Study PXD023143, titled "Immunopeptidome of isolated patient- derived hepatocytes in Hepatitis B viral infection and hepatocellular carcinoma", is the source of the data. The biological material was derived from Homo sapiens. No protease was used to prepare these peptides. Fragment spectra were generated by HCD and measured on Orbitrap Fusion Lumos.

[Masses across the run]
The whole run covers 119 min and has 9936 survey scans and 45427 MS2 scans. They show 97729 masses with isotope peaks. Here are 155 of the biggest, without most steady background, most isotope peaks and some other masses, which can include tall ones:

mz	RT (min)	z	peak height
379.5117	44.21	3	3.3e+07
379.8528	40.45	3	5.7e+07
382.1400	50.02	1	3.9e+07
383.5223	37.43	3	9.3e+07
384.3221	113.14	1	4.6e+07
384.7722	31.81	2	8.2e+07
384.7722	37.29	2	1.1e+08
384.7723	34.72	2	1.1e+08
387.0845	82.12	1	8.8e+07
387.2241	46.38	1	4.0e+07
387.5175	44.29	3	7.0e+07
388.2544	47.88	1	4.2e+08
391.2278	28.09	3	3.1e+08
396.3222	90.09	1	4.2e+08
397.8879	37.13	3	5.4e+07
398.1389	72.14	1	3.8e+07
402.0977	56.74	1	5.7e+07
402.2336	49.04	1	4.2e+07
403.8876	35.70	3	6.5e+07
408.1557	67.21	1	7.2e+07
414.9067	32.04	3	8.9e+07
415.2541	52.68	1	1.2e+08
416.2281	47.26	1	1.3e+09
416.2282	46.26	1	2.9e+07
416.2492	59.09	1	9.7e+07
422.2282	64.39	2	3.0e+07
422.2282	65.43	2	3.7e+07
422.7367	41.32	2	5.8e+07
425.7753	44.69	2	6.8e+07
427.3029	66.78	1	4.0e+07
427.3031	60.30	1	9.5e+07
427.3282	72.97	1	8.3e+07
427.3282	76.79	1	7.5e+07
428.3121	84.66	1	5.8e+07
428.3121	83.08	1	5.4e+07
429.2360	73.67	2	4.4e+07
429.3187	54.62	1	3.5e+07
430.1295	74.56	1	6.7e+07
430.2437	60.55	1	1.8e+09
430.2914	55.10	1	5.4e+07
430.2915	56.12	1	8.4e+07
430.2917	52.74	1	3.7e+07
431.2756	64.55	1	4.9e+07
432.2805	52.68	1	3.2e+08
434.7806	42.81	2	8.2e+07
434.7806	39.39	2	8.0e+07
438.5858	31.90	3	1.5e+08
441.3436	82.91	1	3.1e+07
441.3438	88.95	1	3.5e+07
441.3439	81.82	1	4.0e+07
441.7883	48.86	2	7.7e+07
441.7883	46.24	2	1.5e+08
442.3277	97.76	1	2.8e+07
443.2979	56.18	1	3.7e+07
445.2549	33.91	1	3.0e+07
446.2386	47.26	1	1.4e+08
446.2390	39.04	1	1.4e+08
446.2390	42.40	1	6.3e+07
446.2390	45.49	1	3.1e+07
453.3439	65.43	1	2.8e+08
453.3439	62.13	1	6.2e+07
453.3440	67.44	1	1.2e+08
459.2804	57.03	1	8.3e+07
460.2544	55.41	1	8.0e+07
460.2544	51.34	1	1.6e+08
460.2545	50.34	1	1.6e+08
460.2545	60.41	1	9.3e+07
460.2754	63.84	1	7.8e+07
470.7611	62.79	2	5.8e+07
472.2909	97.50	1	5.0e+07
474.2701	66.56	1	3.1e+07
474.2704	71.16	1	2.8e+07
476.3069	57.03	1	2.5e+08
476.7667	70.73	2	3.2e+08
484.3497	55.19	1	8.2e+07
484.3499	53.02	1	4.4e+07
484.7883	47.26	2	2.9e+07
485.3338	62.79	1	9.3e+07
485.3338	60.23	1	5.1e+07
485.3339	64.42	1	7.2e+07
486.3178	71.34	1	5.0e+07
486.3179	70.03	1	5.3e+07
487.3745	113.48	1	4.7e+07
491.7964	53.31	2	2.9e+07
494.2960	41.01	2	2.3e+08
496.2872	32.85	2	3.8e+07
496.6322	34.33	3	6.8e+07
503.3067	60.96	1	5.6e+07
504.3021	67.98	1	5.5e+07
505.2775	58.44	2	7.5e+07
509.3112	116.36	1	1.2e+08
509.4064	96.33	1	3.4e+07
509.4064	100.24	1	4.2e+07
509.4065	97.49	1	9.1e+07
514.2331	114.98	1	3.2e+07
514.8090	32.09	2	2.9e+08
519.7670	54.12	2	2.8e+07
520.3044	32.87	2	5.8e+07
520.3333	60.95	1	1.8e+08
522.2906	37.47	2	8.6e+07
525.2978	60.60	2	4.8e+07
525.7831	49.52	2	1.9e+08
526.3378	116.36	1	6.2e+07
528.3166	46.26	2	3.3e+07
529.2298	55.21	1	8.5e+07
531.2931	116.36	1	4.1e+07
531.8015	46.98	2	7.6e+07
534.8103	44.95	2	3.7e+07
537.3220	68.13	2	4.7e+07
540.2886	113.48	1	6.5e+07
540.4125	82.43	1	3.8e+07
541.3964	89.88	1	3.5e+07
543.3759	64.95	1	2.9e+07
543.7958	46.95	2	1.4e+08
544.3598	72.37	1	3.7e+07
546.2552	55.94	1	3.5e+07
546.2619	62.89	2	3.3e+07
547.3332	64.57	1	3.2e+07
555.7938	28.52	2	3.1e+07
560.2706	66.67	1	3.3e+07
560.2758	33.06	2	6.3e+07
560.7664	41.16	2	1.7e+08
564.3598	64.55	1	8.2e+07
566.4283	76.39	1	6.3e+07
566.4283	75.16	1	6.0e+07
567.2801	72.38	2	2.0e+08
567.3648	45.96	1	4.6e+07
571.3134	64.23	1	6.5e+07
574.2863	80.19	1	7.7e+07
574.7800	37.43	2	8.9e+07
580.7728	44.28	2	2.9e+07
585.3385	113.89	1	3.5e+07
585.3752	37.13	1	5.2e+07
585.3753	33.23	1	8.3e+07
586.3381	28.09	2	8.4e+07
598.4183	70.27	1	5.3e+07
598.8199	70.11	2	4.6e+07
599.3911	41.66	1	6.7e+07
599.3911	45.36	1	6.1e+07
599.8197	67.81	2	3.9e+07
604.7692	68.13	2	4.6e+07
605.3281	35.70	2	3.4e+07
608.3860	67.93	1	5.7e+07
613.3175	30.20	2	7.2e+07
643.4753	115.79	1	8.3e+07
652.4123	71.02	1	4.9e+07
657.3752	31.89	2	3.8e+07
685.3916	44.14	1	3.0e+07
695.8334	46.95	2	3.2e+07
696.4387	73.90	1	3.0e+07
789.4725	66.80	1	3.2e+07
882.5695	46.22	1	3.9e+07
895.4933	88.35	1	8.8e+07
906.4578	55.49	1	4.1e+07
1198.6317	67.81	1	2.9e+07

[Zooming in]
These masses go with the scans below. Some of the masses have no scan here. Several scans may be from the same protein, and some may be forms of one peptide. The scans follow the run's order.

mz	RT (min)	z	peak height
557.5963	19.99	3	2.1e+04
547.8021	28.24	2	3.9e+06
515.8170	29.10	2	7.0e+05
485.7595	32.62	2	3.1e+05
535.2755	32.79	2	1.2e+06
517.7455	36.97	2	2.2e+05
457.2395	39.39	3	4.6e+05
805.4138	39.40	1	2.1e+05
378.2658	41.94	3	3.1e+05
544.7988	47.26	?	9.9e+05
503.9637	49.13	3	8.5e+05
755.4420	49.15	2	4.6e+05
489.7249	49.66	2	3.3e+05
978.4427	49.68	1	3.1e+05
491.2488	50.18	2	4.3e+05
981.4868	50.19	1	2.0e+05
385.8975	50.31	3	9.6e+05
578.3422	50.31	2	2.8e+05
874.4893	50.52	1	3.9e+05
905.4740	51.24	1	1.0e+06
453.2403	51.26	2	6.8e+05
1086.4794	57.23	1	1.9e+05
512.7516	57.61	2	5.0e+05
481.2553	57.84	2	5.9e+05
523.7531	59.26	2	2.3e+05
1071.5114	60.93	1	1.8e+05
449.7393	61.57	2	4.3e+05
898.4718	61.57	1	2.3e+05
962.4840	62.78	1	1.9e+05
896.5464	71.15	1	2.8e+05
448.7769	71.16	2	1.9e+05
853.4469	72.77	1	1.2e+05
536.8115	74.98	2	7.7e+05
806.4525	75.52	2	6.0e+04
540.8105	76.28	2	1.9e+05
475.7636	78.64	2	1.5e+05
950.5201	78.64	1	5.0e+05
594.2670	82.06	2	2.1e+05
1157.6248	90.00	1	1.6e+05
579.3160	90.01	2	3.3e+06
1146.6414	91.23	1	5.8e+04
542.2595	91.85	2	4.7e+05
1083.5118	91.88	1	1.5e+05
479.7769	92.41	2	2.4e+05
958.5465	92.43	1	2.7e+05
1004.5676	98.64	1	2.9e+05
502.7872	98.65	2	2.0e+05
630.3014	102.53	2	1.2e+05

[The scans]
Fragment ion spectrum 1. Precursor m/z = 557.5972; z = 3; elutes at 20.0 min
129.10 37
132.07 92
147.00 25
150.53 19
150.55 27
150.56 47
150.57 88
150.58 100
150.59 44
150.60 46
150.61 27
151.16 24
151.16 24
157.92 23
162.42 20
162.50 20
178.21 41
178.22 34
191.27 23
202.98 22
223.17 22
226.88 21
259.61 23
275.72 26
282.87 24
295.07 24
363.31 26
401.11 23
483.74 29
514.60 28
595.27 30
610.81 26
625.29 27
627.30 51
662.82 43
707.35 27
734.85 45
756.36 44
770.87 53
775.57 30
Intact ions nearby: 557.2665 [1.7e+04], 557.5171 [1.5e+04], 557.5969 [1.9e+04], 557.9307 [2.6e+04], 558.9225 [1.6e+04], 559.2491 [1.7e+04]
Identified fragments: no assignments
Hits: unknown

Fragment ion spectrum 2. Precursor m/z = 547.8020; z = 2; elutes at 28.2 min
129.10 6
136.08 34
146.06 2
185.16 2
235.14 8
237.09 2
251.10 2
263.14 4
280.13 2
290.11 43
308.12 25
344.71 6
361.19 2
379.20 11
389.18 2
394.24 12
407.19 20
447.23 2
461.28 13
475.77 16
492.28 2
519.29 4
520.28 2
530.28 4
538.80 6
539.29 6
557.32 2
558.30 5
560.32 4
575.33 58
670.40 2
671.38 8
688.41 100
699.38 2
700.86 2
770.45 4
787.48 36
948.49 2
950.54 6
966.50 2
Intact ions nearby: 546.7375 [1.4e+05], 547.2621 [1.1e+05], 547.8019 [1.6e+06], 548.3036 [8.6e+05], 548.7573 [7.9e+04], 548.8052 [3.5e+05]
Identified fragments: 461.28 y4+, 575.33 y5+, 688.41 y6+, 344.71 y6++, 787.48 y7+, 394.24 y7++, 950.54 y8+, 475.77 y8++, 519.29 y9++, 308.12 b3+, 407.19 b4+, 520.28 b5+, 948.49 b9+, 129.10 y1-H2O+, 557.32 y5-H2O+, 558.30 y5-NH3+, 670.40 y6-H2O+, 671.38 y6-NH3+, 770.45 y7-NH3+, 290.11 b3-H2O+, 389.18 b4-H2O+, 280.13 a3+, 379.20 a4+, 492.28 a5+, 538.80 parent-H2O++, 235.14 int. YV-CO, 251.10 int. SY, 263.14 int. YV, 136.08 immonium Y, 539.29 parent-H2O++ 13C
Hits:
  GSYVINGRTK (confidence 99%)

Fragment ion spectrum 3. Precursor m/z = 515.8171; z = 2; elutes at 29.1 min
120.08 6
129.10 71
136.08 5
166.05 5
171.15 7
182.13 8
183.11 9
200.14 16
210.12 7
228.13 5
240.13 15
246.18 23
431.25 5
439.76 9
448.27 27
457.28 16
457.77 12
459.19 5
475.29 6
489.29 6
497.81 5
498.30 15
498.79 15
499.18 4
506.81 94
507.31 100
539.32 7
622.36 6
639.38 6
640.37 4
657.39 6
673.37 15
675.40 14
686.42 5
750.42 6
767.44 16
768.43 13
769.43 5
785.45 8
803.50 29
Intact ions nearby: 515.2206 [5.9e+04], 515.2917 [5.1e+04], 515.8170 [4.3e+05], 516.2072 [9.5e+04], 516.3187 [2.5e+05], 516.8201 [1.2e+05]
Identified fragments: 246.18 y2+, 475.29 y4+, 675.40 y6+, 803.50 y7+, 228.13 b2+, 657.39 b6+, 785.45 b7+, 457.28 b8++, 210.12 b2-H2O+, 539.32 b5-NH3+, 639.38 b6-H2O+, 640.37 b6-NH3+, 767.44 b7-H2O+, 448.27 b8-H2O++, 200.14 a2+, 506.81 parent-H2O++, 507.31 parent-NH3++
Hits:
  QVKSLTQKV (confidence 99%)

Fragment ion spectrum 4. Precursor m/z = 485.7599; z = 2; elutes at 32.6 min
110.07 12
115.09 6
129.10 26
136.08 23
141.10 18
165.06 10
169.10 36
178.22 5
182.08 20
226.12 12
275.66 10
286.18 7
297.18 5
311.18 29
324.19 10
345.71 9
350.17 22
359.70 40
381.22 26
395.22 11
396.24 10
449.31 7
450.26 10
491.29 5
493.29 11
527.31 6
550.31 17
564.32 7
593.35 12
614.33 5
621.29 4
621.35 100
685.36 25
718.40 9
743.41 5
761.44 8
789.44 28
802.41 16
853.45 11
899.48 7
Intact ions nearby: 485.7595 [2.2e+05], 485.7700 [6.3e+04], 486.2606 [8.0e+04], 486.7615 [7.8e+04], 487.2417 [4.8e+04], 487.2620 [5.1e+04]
Identified fragments: 182.08 y1+, 350.17 y3+, 802.41 y7+, 899.48 y8+, 169.10 b2+, 396.24 b4+, 493.29 b5+, 621.35 b6+, 311.18 b6++, 718.40 b7+, 359.70 b7++, 789.44 b8+, 395.22 b8++, 141.10 a2+, 593.35 a6+, 761.44 a8+, 226.12 int. PQ, 550.31 int. PARPQ, 136.08 immonium Y
Hits:
  APARPQPAY (confidence 99%)

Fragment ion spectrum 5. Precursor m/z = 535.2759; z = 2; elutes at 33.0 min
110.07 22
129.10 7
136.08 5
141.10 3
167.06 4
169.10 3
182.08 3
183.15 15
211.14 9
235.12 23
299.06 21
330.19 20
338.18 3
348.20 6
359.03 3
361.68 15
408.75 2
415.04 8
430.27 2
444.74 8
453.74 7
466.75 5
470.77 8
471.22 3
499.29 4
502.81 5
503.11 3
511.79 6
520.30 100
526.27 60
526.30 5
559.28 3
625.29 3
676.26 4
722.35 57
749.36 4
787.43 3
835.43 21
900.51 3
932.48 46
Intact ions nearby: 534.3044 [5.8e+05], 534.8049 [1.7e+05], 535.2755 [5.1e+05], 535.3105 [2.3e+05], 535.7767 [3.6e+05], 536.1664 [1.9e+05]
Identified fragments: 182.08 y1+, 338.18 y2+, 625.29 y5+, 722.35 y6+, 361.68 y6++, 835.43 y7+, 932.48 y8+, 466.75 y8++, 235.12 b2+, 348.20 b3+, 444.74 b8++, 330.19 b3-H2O+, 526.27 parent-H2O++, 183.15 int. PL-CO, 211.14 int. PL, 110.07 immonium H, 136.08 immonium Y
Hits:
  HPLPSAERY (confidence 99%)

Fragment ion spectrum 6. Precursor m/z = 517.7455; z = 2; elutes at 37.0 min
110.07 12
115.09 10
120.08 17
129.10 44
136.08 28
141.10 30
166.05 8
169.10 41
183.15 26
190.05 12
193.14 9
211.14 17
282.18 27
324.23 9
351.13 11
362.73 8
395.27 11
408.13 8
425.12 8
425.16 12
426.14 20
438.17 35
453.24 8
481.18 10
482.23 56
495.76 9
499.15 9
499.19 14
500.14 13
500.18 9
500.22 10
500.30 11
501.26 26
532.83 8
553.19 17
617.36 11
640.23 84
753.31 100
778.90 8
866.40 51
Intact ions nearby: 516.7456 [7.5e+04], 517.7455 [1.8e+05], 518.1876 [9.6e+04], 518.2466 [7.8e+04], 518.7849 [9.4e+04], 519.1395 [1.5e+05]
Identified fragments: 166.05 y1+, 553.19 y4+, 640.23 y5+, 753.31 y6+, 866.40 y7+, 482.23 y8++, 169.10 b2+, 282.18 b3+, 395.27 b4+, 141.10 a2+, 183.15 int. PL-CO, 211.14 int. PL, 324.23 int. PLI, 110.07 immonium H, 120.08 immonium F
Hits:
  APLISFHCM(ox) (confidence 99%)

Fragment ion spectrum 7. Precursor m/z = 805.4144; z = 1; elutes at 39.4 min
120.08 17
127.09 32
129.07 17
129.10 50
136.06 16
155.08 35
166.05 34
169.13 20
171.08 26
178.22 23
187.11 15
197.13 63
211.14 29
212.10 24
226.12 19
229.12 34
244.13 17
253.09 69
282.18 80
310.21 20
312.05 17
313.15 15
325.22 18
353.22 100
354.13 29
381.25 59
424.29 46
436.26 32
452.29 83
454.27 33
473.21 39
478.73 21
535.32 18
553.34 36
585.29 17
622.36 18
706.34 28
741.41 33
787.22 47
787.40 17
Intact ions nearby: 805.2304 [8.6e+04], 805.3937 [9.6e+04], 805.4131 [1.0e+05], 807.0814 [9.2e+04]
Identified fragments: 166.05 y1+, 253.09 y2+, 354.13 y3+, 706.34 y7+, 197.13 b2+, 310.21 b3+, 381.25 b4+, 452.29 b5+, 553.34 b6+, 535.32 b6-H2O+, 622.36 b7-H2O+, 169.13 a2+, 424.29 a5+, 741.41 parent-CH4SO+, 787.40 parent-H2O+, 226.12 int. AAT-H2O, 244.13 int. AAT, 282.18 int. PLA, 353.22 int. PLAA, 454.27 int. PLAAT
Hits:
  VPLAATSM(ox) (confidence 98%)

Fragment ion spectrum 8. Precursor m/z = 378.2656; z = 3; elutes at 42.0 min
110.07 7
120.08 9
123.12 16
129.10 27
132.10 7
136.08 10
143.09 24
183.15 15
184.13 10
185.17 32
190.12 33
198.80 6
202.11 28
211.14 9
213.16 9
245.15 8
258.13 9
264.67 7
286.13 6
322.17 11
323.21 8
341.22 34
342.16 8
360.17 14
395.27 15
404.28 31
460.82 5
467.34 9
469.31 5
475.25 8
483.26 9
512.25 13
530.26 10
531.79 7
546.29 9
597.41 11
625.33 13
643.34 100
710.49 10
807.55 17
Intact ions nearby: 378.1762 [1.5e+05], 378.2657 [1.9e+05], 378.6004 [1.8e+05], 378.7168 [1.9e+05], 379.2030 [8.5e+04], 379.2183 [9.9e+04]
Identified fragments: 341.22 y3+, 469.31 y4+, 597.41 y5+, 710.49 y6+, 807.55 y7+, 404.28 y7++, 460.82 y8++, 213.16 b2+, 129.10 y1-H2O+, 323.21 y3-H2O+, 185.17 a2+, 467.34 int. PLKK
Hits:
  IVLPLKKPPK (confidence 99%)

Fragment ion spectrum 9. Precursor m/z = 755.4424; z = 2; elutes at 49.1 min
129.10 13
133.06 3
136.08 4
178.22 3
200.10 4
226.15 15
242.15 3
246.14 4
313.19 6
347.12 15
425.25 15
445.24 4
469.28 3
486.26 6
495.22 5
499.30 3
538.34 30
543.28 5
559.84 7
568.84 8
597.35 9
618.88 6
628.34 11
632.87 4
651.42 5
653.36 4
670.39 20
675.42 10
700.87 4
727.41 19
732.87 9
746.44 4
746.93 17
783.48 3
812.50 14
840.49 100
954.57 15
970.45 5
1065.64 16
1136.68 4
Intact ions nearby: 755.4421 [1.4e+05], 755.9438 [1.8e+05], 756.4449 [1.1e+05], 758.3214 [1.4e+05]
Identified fragments: 133.06 y1+, 246.14 y2+, 445.24 y5+, 670.39 y7+, 783.48 y8+, 499.30 b5+, 628.34 b6+, 727.41 b7+, 840.49 b8+, 469.28 b9++, 1065.64 b10+, 1136.68 b11+, 568.84 b11++, 597.35 b12++, 632.87 b13++, 653.36 y7-NH3+, 559.84 b11-H2O++, 812.50 a8+, 746.44 parent-H2O++, 746.93 parent-NH3++, 200.10 int. AGA, 226.15 int. PK, 242.15 int. GAL, 313.19 int. AGAL, 425.25 int. PKAGA, 538.34 int. PKAGAL
Hits:
  ATRAVEVLPKAGALN (confidence 99%)

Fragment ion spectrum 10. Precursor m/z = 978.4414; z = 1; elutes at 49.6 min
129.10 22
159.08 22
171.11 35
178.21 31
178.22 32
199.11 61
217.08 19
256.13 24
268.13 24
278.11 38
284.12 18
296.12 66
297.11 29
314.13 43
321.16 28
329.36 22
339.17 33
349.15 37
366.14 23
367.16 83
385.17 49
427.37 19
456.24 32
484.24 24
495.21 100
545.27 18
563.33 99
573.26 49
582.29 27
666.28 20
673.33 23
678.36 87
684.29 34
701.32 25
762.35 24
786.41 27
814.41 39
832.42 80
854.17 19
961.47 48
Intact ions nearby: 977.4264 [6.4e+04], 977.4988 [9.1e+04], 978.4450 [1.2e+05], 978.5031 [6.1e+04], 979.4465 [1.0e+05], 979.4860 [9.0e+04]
Identified fragments: 297.11 y2+, 495.21 y4+, 314.13 b3+, 385.17 b4+, 484.24 b5+, 367.16 b4-H2O+, 199.11 a2+, 456.24 a5+, 256.13 int. PSA
Hits:
  EPSAVPTDY (confidence 99%)

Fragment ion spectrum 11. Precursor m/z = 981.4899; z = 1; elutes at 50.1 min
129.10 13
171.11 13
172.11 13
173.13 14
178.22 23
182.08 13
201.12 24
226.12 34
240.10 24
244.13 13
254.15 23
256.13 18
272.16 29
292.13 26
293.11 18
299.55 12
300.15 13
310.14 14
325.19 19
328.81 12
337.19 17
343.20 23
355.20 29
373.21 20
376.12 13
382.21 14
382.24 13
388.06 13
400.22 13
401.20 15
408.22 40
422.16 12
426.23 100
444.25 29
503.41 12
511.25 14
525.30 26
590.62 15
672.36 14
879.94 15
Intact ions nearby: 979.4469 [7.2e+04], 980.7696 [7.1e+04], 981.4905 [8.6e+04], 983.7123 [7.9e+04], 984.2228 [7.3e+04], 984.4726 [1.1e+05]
Identified fragments: 182.08 y1+, 310.14 y2+, 201.12 b2+, 272.16 b3+, 373.21 b4+, 444.25 b5+, 672.36 b7+, 292.13 y2-H2O+, 355.20 b4-H2O+, 426.23 b5-H2O+, 525.30 b6-H2O+, 173.13 a2+, 226.12 int. ATA-H2O, 244.13 int. ATA, 300.15 int. AVE, 343.20 int. VATA, 401.20 int. TAVE
Hits:
  TVATAVEQY (confidence 99%)

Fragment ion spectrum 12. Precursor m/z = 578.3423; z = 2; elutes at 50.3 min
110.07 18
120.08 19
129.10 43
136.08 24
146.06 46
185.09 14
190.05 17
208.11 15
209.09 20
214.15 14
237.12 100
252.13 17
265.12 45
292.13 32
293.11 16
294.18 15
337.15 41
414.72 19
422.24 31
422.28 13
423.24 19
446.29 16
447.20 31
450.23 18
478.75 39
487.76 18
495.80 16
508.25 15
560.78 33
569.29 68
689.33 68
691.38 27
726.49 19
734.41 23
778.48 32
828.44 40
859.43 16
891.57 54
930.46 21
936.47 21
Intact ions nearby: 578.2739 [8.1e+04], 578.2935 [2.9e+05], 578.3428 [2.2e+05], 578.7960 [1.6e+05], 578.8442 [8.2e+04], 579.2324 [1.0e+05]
Identified fragments: 294.18 y2+, 422.28 y3+, 778.48 y6+, 891.57 y7+, 446.29 y7++, 265.12 b2+, 734.41 b6+, 495.80 b8++, 237.12 a2+, 120.08 immonium F, 136.08 immonium Y
Hits:
  TYLDKIKKF (confidence 99%)

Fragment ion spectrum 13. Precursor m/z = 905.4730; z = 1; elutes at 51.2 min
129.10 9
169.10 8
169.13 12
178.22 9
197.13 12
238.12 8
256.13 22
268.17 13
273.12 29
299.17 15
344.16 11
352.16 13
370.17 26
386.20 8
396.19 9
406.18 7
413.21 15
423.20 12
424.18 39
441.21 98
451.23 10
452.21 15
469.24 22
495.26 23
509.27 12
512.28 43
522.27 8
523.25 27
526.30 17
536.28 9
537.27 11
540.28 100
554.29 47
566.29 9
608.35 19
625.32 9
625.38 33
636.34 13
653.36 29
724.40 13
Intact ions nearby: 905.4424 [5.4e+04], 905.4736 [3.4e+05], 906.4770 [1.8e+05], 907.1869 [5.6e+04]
Identified fragments: 197.13 b2+, 268.17 b3+, 469.24 b5+, 540.28 b6+, 653.36 b7+, 724.40 b8+, 451.23 b5-H2O+, 452.21 b5-NH3+, 522.27 b6-H2O+, 523.25 b6-NH3+, 636.34 b7-NH3+, 169.13 a2+, 512.28 a6+, 238.12 int. PAS-H2O, 256.13 int. PAS, 273.12 int. ASN, 299.17 int. NAI, 344.16 int. ASNA, 370.17 int. PASN, 386.20 int. SNAI, 441.21 int. PASNA, 554.29 int. PASNAI
Hits:
  VPASNAIAY (confidence 99%)

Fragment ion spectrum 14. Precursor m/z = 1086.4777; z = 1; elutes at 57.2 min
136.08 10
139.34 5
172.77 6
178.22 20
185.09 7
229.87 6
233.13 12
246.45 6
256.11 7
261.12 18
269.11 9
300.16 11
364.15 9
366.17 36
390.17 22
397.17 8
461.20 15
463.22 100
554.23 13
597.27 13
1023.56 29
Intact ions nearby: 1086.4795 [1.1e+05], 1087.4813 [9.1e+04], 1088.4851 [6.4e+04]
Identified fragments: 269.11 y2+, 366.17 y3+, 463.22 y4+, 261.12 b2+, 233.13 a2+, 185.09 int. PS, 364.15 int. YEA, 390.17 int. PYE, 461.20 int. PYEA, 136.08 immonium Y
Hits:
  YPYEAPPSY (confidence 98%)

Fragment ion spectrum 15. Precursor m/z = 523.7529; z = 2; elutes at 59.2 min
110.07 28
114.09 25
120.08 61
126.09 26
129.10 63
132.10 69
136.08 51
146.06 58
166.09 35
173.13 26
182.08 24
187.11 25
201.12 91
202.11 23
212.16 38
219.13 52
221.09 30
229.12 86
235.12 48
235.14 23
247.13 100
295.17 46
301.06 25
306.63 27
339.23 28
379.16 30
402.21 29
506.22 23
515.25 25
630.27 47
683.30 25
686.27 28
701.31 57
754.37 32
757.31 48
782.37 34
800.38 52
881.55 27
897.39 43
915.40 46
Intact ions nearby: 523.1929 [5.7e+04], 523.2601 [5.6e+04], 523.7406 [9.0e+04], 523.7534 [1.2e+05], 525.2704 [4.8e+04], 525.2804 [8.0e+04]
Identified fragments: 132.10 y1+, 247.13 y2+, 235.12 b2+, 630.27 b5+, 701.31 b6+, 800.38 b7+, 915.40 b8+, 114.09 y1-H2O+, 229.12 y2-H2O+, 306.63 b5-H2O++, 683.30 b6-H2O+, 782.37 b7-H2O+, 897.39 b8-H2O+, 110.07 immonium H, 120.08 immonium F
Hits:
  HPFM(ox)TAVDL (confidence 99%)

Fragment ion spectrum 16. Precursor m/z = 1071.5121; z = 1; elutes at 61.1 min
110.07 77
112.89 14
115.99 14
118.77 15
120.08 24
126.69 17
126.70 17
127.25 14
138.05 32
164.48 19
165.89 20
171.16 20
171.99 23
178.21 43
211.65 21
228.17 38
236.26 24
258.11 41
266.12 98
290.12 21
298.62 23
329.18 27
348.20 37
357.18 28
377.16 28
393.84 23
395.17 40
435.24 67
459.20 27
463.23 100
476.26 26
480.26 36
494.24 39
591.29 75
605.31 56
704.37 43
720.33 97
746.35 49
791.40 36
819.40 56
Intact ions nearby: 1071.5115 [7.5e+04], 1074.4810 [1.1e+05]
Identified fragments: 746.35 y6+, 463.23 b4+, 591.29 b5+, 720.33 b6+, 819.40 b7+, 435.24 a4+, 791.40 a7+, 348.20 int. PLH, 357.18 int. QEV, 377.16 int. HQE-H2O, 395.17 int. HQE, 476.26 int. PLHQ, 494.24 int. HQEV, 605.31 int. PLHQE, 704.37 int. PLHQEV, 110.07 immonium H, 120.08 immonium F
Hits:
  DPLHQEVSF (confidence 98%)

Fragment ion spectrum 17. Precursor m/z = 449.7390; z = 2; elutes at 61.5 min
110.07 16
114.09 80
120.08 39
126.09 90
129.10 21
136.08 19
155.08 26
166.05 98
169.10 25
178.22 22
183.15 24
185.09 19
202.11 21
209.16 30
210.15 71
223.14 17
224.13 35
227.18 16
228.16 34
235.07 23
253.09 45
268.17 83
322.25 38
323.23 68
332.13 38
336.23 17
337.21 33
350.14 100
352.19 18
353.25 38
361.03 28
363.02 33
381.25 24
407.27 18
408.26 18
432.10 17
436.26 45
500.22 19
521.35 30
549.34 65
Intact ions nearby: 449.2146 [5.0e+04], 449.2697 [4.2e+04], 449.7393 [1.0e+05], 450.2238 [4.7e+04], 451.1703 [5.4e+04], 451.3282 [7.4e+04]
Identified fragments: 166.05 y1+, 253.09 y2+, 350.14 y3+, 268.17 b3+, 381.25 b4+, 549.34 b6+, 235.07 y2-H2O+, 332.13 y3-H2O+, 500.22 y5-H2O+, 183.15 a2+, 353.25 a4+, 521.35 a6+, 436.26 int. PGLPA
Hits:
  LPGLPAPSM(ox) (confidence 99%)

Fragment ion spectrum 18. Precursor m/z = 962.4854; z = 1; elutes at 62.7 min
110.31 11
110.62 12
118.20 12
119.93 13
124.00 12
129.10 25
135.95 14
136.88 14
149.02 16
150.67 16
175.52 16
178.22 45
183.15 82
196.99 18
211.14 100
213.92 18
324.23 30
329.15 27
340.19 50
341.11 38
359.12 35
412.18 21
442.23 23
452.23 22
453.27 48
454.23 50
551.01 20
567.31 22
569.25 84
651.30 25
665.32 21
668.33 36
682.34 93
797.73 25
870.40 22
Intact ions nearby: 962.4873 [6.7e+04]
Identified fragments: 211.14 b2+, 324.23 b3+, 453.27 b4+, 567.31 b5+, 682.34 b6+, 665.32 b6-NH3+, 183.15 a2+, 329.15 int. NDV, 340.19 int. PIE, 341.11 int. END-H2O, 359.12 int. END, 454.23 int. PIEN, 569.25 int. PIEND, 668.33 int. PIENDV
Hits:
  LPIENDVY (confidence 98%)

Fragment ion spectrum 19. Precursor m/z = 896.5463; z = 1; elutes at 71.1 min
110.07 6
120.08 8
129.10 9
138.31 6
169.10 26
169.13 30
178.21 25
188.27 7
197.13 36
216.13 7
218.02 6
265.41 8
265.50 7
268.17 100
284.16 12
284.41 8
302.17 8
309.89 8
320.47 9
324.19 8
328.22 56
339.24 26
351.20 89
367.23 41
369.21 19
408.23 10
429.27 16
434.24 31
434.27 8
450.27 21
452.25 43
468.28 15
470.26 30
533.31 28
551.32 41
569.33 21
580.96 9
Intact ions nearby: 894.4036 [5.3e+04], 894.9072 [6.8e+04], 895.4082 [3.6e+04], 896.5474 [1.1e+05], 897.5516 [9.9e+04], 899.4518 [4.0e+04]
Identified fragments: 328.22 y3+, 429.27 y4+, 197.13 b2+, 268.17 b3+, 367.23 b4+, 468.28 b5+, 569.33 b6+, 450.27 b5-H2O+, 551.32 b6-H2O+, 169.13 a2+, 339.24 a4+, 169.10 int. PA, 284.16 int. VTT-H2O, 302.17 int. VTT, 369.21 int. PAVT, 470.26 int. PAVTT
Hits:
  VPAVTTPVL (confidence 99%)

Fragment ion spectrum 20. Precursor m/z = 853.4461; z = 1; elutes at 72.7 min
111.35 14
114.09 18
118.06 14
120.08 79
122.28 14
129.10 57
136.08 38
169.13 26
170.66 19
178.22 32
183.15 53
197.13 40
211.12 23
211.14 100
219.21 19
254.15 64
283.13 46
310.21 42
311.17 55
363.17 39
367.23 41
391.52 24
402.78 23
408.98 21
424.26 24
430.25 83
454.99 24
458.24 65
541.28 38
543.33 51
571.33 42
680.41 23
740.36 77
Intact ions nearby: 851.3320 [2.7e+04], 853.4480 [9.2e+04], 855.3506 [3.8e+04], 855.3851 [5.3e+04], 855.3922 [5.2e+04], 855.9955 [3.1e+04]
Identified fragments: 283.13 y2+, 740.36 y7+, 211.14 b2+, 310.21 b3+, 367.23 b4+, 424.26 b5+, 571.33 b6+, 183.15 a2+, 543.33 a6+, 169.13 int. PV-CO, 197.13 int. PV, 254.15 int. PVG, 311.17 int. PVGG, 363.17 int. GGFT, 458.24 int. PVGGF, 120.08 immonium F, 136.08 immonium Y
Hits:
  LPVGGFTY (confidence 99%)

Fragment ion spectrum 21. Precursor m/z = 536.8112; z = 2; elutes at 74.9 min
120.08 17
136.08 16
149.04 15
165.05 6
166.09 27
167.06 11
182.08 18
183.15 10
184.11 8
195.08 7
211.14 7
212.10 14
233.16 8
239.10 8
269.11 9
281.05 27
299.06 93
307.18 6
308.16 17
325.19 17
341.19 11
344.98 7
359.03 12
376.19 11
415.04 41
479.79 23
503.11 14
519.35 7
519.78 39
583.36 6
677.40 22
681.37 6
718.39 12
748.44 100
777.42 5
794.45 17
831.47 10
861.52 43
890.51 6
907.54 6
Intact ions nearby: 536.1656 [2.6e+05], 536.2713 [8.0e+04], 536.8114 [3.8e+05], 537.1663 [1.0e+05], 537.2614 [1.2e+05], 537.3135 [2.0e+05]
Identified fragments: 166.09 y1+, 677.40 y5+, 748.44 y6+, 861.52 y7+, 479.79 y8++, 212.10 b2+, 325.19 b3+, 681.37 b6+, 341.19 b6++, 794.45 b7+, 907.54 b8+, 195.08 b2-NH3+, 307.18 b3-H2O+, 308.16 b3-NH3+, 777.42 b7-NH3+, 890.51 b8-NH3+, 184.11 a2+, 183.15 int. PL-CO, 211.14 int. PL, 120.08 immonium F
Hits:
  NPLAERIIF (confidence 99%)

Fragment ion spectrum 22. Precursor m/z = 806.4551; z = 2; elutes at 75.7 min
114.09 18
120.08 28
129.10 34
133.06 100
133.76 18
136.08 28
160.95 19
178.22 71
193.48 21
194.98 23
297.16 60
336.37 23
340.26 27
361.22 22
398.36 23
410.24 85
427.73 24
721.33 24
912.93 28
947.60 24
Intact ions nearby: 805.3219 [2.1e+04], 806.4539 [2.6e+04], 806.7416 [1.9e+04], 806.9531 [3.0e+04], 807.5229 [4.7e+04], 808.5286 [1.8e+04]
Identified fragments: no assignments
Hits: unassigned

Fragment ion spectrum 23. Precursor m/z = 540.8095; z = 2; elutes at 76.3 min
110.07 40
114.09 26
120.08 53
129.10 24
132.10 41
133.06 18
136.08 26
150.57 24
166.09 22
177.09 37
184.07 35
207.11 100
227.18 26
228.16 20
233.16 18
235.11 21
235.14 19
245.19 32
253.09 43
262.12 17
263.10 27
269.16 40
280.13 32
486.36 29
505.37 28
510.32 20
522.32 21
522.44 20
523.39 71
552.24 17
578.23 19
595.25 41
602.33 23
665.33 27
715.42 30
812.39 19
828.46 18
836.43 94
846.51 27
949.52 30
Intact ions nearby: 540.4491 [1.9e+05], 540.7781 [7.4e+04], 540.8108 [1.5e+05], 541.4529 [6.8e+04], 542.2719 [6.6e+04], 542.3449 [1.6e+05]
Identified fragments: 132.10 y1+, 245.19 y2+, 486.36 y4+, 846.51 y7+, 235.11 b2+, 595.25 b5+, 836.43 b7+, 949.52 b8+, 114.09 y1-H2O+, 227.18 y2-H2O+, 578.23 b5-NH3+, 207.11 a2+, 120.08 immonium F
Hits:
  SFM(ox)NVKLLI (confidence 98%)
Likely co-fragmented peptide: DHDALLFHL, charge 2, m/z 540.78; its peaks: 253.09 b2+, 269.16 y2+, 552.24 b5+, 665.33 b6+, 812.39 b7+, 828.46 y7+

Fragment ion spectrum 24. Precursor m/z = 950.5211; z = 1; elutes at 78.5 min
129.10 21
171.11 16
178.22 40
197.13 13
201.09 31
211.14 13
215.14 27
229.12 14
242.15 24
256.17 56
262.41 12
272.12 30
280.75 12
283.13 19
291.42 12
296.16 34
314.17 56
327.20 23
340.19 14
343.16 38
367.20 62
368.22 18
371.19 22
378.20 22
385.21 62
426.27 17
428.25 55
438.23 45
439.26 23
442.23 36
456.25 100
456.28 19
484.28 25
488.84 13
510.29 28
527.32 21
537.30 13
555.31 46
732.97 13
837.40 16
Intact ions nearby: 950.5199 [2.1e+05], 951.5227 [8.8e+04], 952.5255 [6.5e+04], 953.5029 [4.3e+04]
Identified fragments: 283.13 y2+, 201.09 b2+, 314.17 b3+, 385.21 b4+, 456.25 b5+, 555.31 b6+, 378.20 y3-H2O+, 367.20 b4-H2O+, 438.23 b5-H2O+, 537.30 b6-H2O+, 428.25 a5+, 527.32 a6+, 242.15 int. AAV, 256.17 int. ALA, 327.20 int. ALAA
Hits:
  EALAAVLTY (confidence 99%)

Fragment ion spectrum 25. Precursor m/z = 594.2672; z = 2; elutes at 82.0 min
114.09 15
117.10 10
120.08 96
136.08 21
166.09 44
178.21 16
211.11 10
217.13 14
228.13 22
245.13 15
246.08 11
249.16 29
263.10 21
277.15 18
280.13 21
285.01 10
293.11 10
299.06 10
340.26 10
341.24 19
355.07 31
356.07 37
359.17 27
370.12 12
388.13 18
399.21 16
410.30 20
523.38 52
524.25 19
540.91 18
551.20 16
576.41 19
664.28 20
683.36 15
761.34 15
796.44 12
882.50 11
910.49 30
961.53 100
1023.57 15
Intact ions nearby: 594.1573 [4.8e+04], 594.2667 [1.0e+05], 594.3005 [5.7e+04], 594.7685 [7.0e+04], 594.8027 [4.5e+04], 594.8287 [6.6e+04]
Identified fragments: 166.09 y1+, 280.13 y2+, 524.25 y4+, 277.15 b2+, 664.28 b5+, 761.34 b6+, 263.10 y2-NH3+, 249.16 a2+, 359.17 int. PFN, 370.12 int. EEE-H2O, 388.13 int. EEE, 551.20 int. YEEE, 120.08 immonium F, 136.08 immonium Y
Hits:
  IYEEEPFNF (confidence 99%)

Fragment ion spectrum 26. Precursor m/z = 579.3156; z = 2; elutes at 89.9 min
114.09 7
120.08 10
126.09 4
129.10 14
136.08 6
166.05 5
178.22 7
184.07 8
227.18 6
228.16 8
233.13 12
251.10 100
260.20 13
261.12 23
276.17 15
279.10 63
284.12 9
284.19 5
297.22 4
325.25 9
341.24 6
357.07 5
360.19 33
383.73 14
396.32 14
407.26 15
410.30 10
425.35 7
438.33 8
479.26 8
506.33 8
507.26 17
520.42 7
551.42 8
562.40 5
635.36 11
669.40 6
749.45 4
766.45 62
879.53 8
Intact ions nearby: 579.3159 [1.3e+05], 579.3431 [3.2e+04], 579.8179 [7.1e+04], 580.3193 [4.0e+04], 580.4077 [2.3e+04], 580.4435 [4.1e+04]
Identified fragments: 260.20 y2+, 407.26 y3+, 506.33 y4+, 669.40 y5+, 766.45 y6+, 383.73 y6++, 879.53 y7+, 279.10 b2+, 114.09 y1-H2O+, 251.10 a2+, 233.13 int. PY-CO, 261.12 int. PY, 276.17 int. FK, 360.19 int. PYV, 507.26 int. PYVF, 635.36 int. PYVFK, 120.08 immonium F, 136.08 immonium Y
Hits:
  DYIPYVFKL (confidence 99%)

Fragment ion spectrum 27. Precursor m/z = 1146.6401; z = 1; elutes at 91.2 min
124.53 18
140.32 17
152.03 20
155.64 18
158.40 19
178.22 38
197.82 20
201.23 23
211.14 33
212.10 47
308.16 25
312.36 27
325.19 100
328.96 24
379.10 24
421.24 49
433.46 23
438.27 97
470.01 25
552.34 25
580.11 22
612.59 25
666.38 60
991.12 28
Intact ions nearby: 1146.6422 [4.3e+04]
Identified fragments: 212.10 b2+, 325.19 b3+, 438.27 b4+, 666.38 b6+, 552.34 int. PLLID
Hits:
  NPLLIDVVTY (confidence 90%)

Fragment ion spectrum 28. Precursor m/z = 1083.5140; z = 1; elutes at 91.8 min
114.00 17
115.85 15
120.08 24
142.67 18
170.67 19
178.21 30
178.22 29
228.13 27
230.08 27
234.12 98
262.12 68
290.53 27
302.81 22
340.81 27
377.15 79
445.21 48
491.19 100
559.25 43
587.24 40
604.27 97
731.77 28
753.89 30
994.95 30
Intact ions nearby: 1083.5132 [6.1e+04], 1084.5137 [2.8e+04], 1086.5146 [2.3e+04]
Identified fragments: 262.12 b2+, 377.15 b3+, 491.19 b4+, 604.27 b5+, 587.24 b5-NH3+, 234.12 a2+, 228.13 int. NI, 230.08 int. DN, 120.08 immonium F
Hits:
  NFDNILNSF (confidence 98%)

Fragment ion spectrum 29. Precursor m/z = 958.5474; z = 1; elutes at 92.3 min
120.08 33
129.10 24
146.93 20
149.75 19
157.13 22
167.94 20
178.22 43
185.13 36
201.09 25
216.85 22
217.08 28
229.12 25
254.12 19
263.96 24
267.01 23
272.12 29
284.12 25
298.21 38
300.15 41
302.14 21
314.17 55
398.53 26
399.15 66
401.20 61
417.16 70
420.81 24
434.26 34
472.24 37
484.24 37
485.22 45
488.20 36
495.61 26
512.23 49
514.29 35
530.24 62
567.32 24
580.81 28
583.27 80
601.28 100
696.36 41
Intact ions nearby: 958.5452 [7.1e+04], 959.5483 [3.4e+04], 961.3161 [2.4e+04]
Identified fragments: 201.09 b2+, 302.14 b3+, 417.16 b4+, 530.24 b5+, 601.28 b6+, 399.15 b4-H2O+, 512.23 b5-H2O+, 583.27 b6-H2O+, 696.36 b7-H2O+, 298.21 int. IAL, 300.15 int. DIA, 401.20 int. ATDI
Hits:
  EATDIALLL (confidence 95%)

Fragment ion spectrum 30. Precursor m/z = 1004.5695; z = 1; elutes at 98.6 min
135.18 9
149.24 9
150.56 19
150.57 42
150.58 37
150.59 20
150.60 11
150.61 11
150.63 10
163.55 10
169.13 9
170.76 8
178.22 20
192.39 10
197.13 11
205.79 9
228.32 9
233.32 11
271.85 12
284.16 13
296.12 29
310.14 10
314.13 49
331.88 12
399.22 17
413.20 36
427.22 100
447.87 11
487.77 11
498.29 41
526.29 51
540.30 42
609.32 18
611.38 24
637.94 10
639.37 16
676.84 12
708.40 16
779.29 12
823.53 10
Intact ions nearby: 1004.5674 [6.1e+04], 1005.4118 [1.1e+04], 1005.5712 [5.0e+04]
Identified fragments: 197.13 b2+, 284.16 b3+, 413.20 b4+, 526.29 b5+, 639.37 b6+, 708.40 b7-H2O+, 169.13 a2+, 498.29 a5+, 611.38 a6+
Hits:
  VPSELISLF (confidence 98%)

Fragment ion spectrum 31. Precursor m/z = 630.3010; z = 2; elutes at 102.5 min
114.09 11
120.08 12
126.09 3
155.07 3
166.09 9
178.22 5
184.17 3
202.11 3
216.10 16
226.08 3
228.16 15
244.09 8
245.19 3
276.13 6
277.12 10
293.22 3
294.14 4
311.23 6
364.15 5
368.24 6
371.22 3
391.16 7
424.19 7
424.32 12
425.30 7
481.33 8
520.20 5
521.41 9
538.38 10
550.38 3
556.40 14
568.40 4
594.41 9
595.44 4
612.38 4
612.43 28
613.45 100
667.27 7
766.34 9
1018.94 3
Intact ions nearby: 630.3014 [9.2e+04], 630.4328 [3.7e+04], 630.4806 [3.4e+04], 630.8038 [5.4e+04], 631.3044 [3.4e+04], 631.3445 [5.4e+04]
Identified fragments: 166.09 y1+, 294.14 y2+, 244.09 b2+, 391.16 b3+, 520.20 b4+, 667.27 b5+, 766.34 b6+, 276.13 y2-H2O+, 277.12 y2-NH3+, 364.15 y3-NH3+, 226.08 b2-H2O+, 216.10 a2+, 424.19 int. FEF, 120.08 immonium F
Hits:
  NEFEFVLSQF (confidence 99%)

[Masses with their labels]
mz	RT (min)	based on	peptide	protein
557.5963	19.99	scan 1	no label	-
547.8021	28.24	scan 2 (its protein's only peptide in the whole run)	GSYVINGRTK	EGLN2 (rests on one peptide)
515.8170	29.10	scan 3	QVKSLTQKV	NGDN
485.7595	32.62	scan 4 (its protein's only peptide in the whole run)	APARPQPAY	ADCY6 (rests on one peptide)
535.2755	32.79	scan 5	HPLPSAERY	CRHBP
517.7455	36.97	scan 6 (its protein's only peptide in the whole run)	APLISFHCM(ox)	LINC00473 (rests on one peptide)
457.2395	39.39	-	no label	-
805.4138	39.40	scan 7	VPLAATSM(ox)	OCIAD1
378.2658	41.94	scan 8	IVLPLKKPPK	SEC31A
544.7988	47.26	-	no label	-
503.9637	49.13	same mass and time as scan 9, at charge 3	ATRAVEVLPKAGALN	GSN
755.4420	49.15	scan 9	ATRAVEVLPKAGALN	GSN
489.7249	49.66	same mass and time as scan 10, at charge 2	EPSAVPTDY	SON
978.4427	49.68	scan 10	EPSAVPTDY	SON
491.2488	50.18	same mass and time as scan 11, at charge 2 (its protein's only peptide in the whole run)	TVATAVEQY	TMEM59 (rests on one peptide)
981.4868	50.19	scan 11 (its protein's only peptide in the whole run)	TVATAVEQY	TMEM59 (rests on one peptide)
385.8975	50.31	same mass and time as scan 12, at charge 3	TYLDKIKKF	SYNE2
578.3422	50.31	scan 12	TYLDKIKKF	SYNE2
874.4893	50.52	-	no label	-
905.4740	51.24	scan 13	VPASNAIAY	DENND4C
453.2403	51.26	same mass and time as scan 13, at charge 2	VPASNAIAY	DENND4C
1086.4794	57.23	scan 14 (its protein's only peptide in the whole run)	YPYEAPPSY	ARRDC1 (rests on one peptide)
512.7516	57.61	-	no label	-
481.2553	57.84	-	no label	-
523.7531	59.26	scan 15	HPFM(ox)TAVDL	ORC4
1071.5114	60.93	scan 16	DPLHQEVSF	RNF38
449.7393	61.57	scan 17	LPGLPAPSM(ox)	SON
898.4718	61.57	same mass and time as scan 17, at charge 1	LPGLPAPSM(ox)	SON
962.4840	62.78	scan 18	LPIENDVY	STXBP1
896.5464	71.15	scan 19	VPAVTTPVL	SON
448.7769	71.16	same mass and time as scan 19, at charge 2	VPAVTTPVL	SON
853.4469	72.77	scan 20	LPVGGFTY	RNF38
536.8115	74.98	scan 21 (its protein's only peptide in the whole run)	NPLAERIIF	RAMP2 (rests on one peptide)
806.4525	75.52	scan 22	no label	-
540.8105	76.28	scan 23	SFM(ox)NVKLLI	SYNE1
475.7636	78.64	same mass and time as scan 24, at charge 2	EALAAVLTY	SEC31A
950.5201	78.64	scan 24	EALAAVLTY	SEC31A
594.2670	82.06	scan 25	IYEEEPFNF	ORC4
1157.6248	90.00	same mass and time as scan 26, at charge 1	DYIPYVFKL	APOB
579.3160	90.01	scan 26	DYIPYVFKL	APOB
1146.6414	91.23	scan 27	NPLLIDVVTY	APOB
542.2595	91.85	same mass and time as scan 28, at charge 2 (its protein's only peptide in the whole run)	NFDNILNSF	TPCN1 (rests on one peptide)
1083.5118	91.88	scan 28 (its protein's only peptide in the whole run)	NFDNILNSF	TPCN1 (rests on one peptide)
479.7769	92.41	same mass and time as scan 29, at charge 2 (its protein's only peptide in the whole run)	EATDIALLL	DCTN1 (rests on one peptide)
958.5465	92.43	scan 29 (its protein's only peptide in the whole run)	EATDIALLL	DCTN1 (rests on one peptide)
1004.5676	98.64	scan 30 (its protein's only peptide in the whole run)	VPSELISLF	ARMCX1 (rests on one peptide)
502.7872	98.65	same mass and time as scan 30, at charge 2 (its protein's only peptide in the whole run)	VPSELISLF	ARMCX1 (rests on one peptide)
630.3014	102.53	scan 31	NEFEFVLSQF	SYNE2

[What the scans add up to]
- Scans 8 and 24: 2 peptides of Protein transport protein Sec31A (SEC31A, O94979). These scans cover residues 379-388 and 651-659 of its 1220 residues.
- Scans 10, 17 and 19: 3 peptides of Protein SON (SON, P18583). These scans cover residues 453-461, 1222-1230 and 1331-1339 of its 2426 residues.
- Scans 12 and 31: 2 peptides of Nesprin-2 (SYNE2, Q8WXH0). These scans cover residues 2555-2563 and 5490-5499 of its 6885 residues.
- Scans 15 and 25: 2 peptides of Origin recognition complex subunit 4 (ORC4, O43929). These scans cover residues 294-302 and 338-346 of its 436 residues.
- Scans 16 and 20: 2 peptides of E3 ubiquitin-protein ligase RNF38 (RNF38, Q9H0F5). These scans cover residues 319-326 and 347-355 of its 515 residues.
- Scans 26 and 27: 2 peptides of Apolipoprotein B-100 (APOB, P04114). These scans cover residues 404-413 and 4339-4347 of its 4563 residues.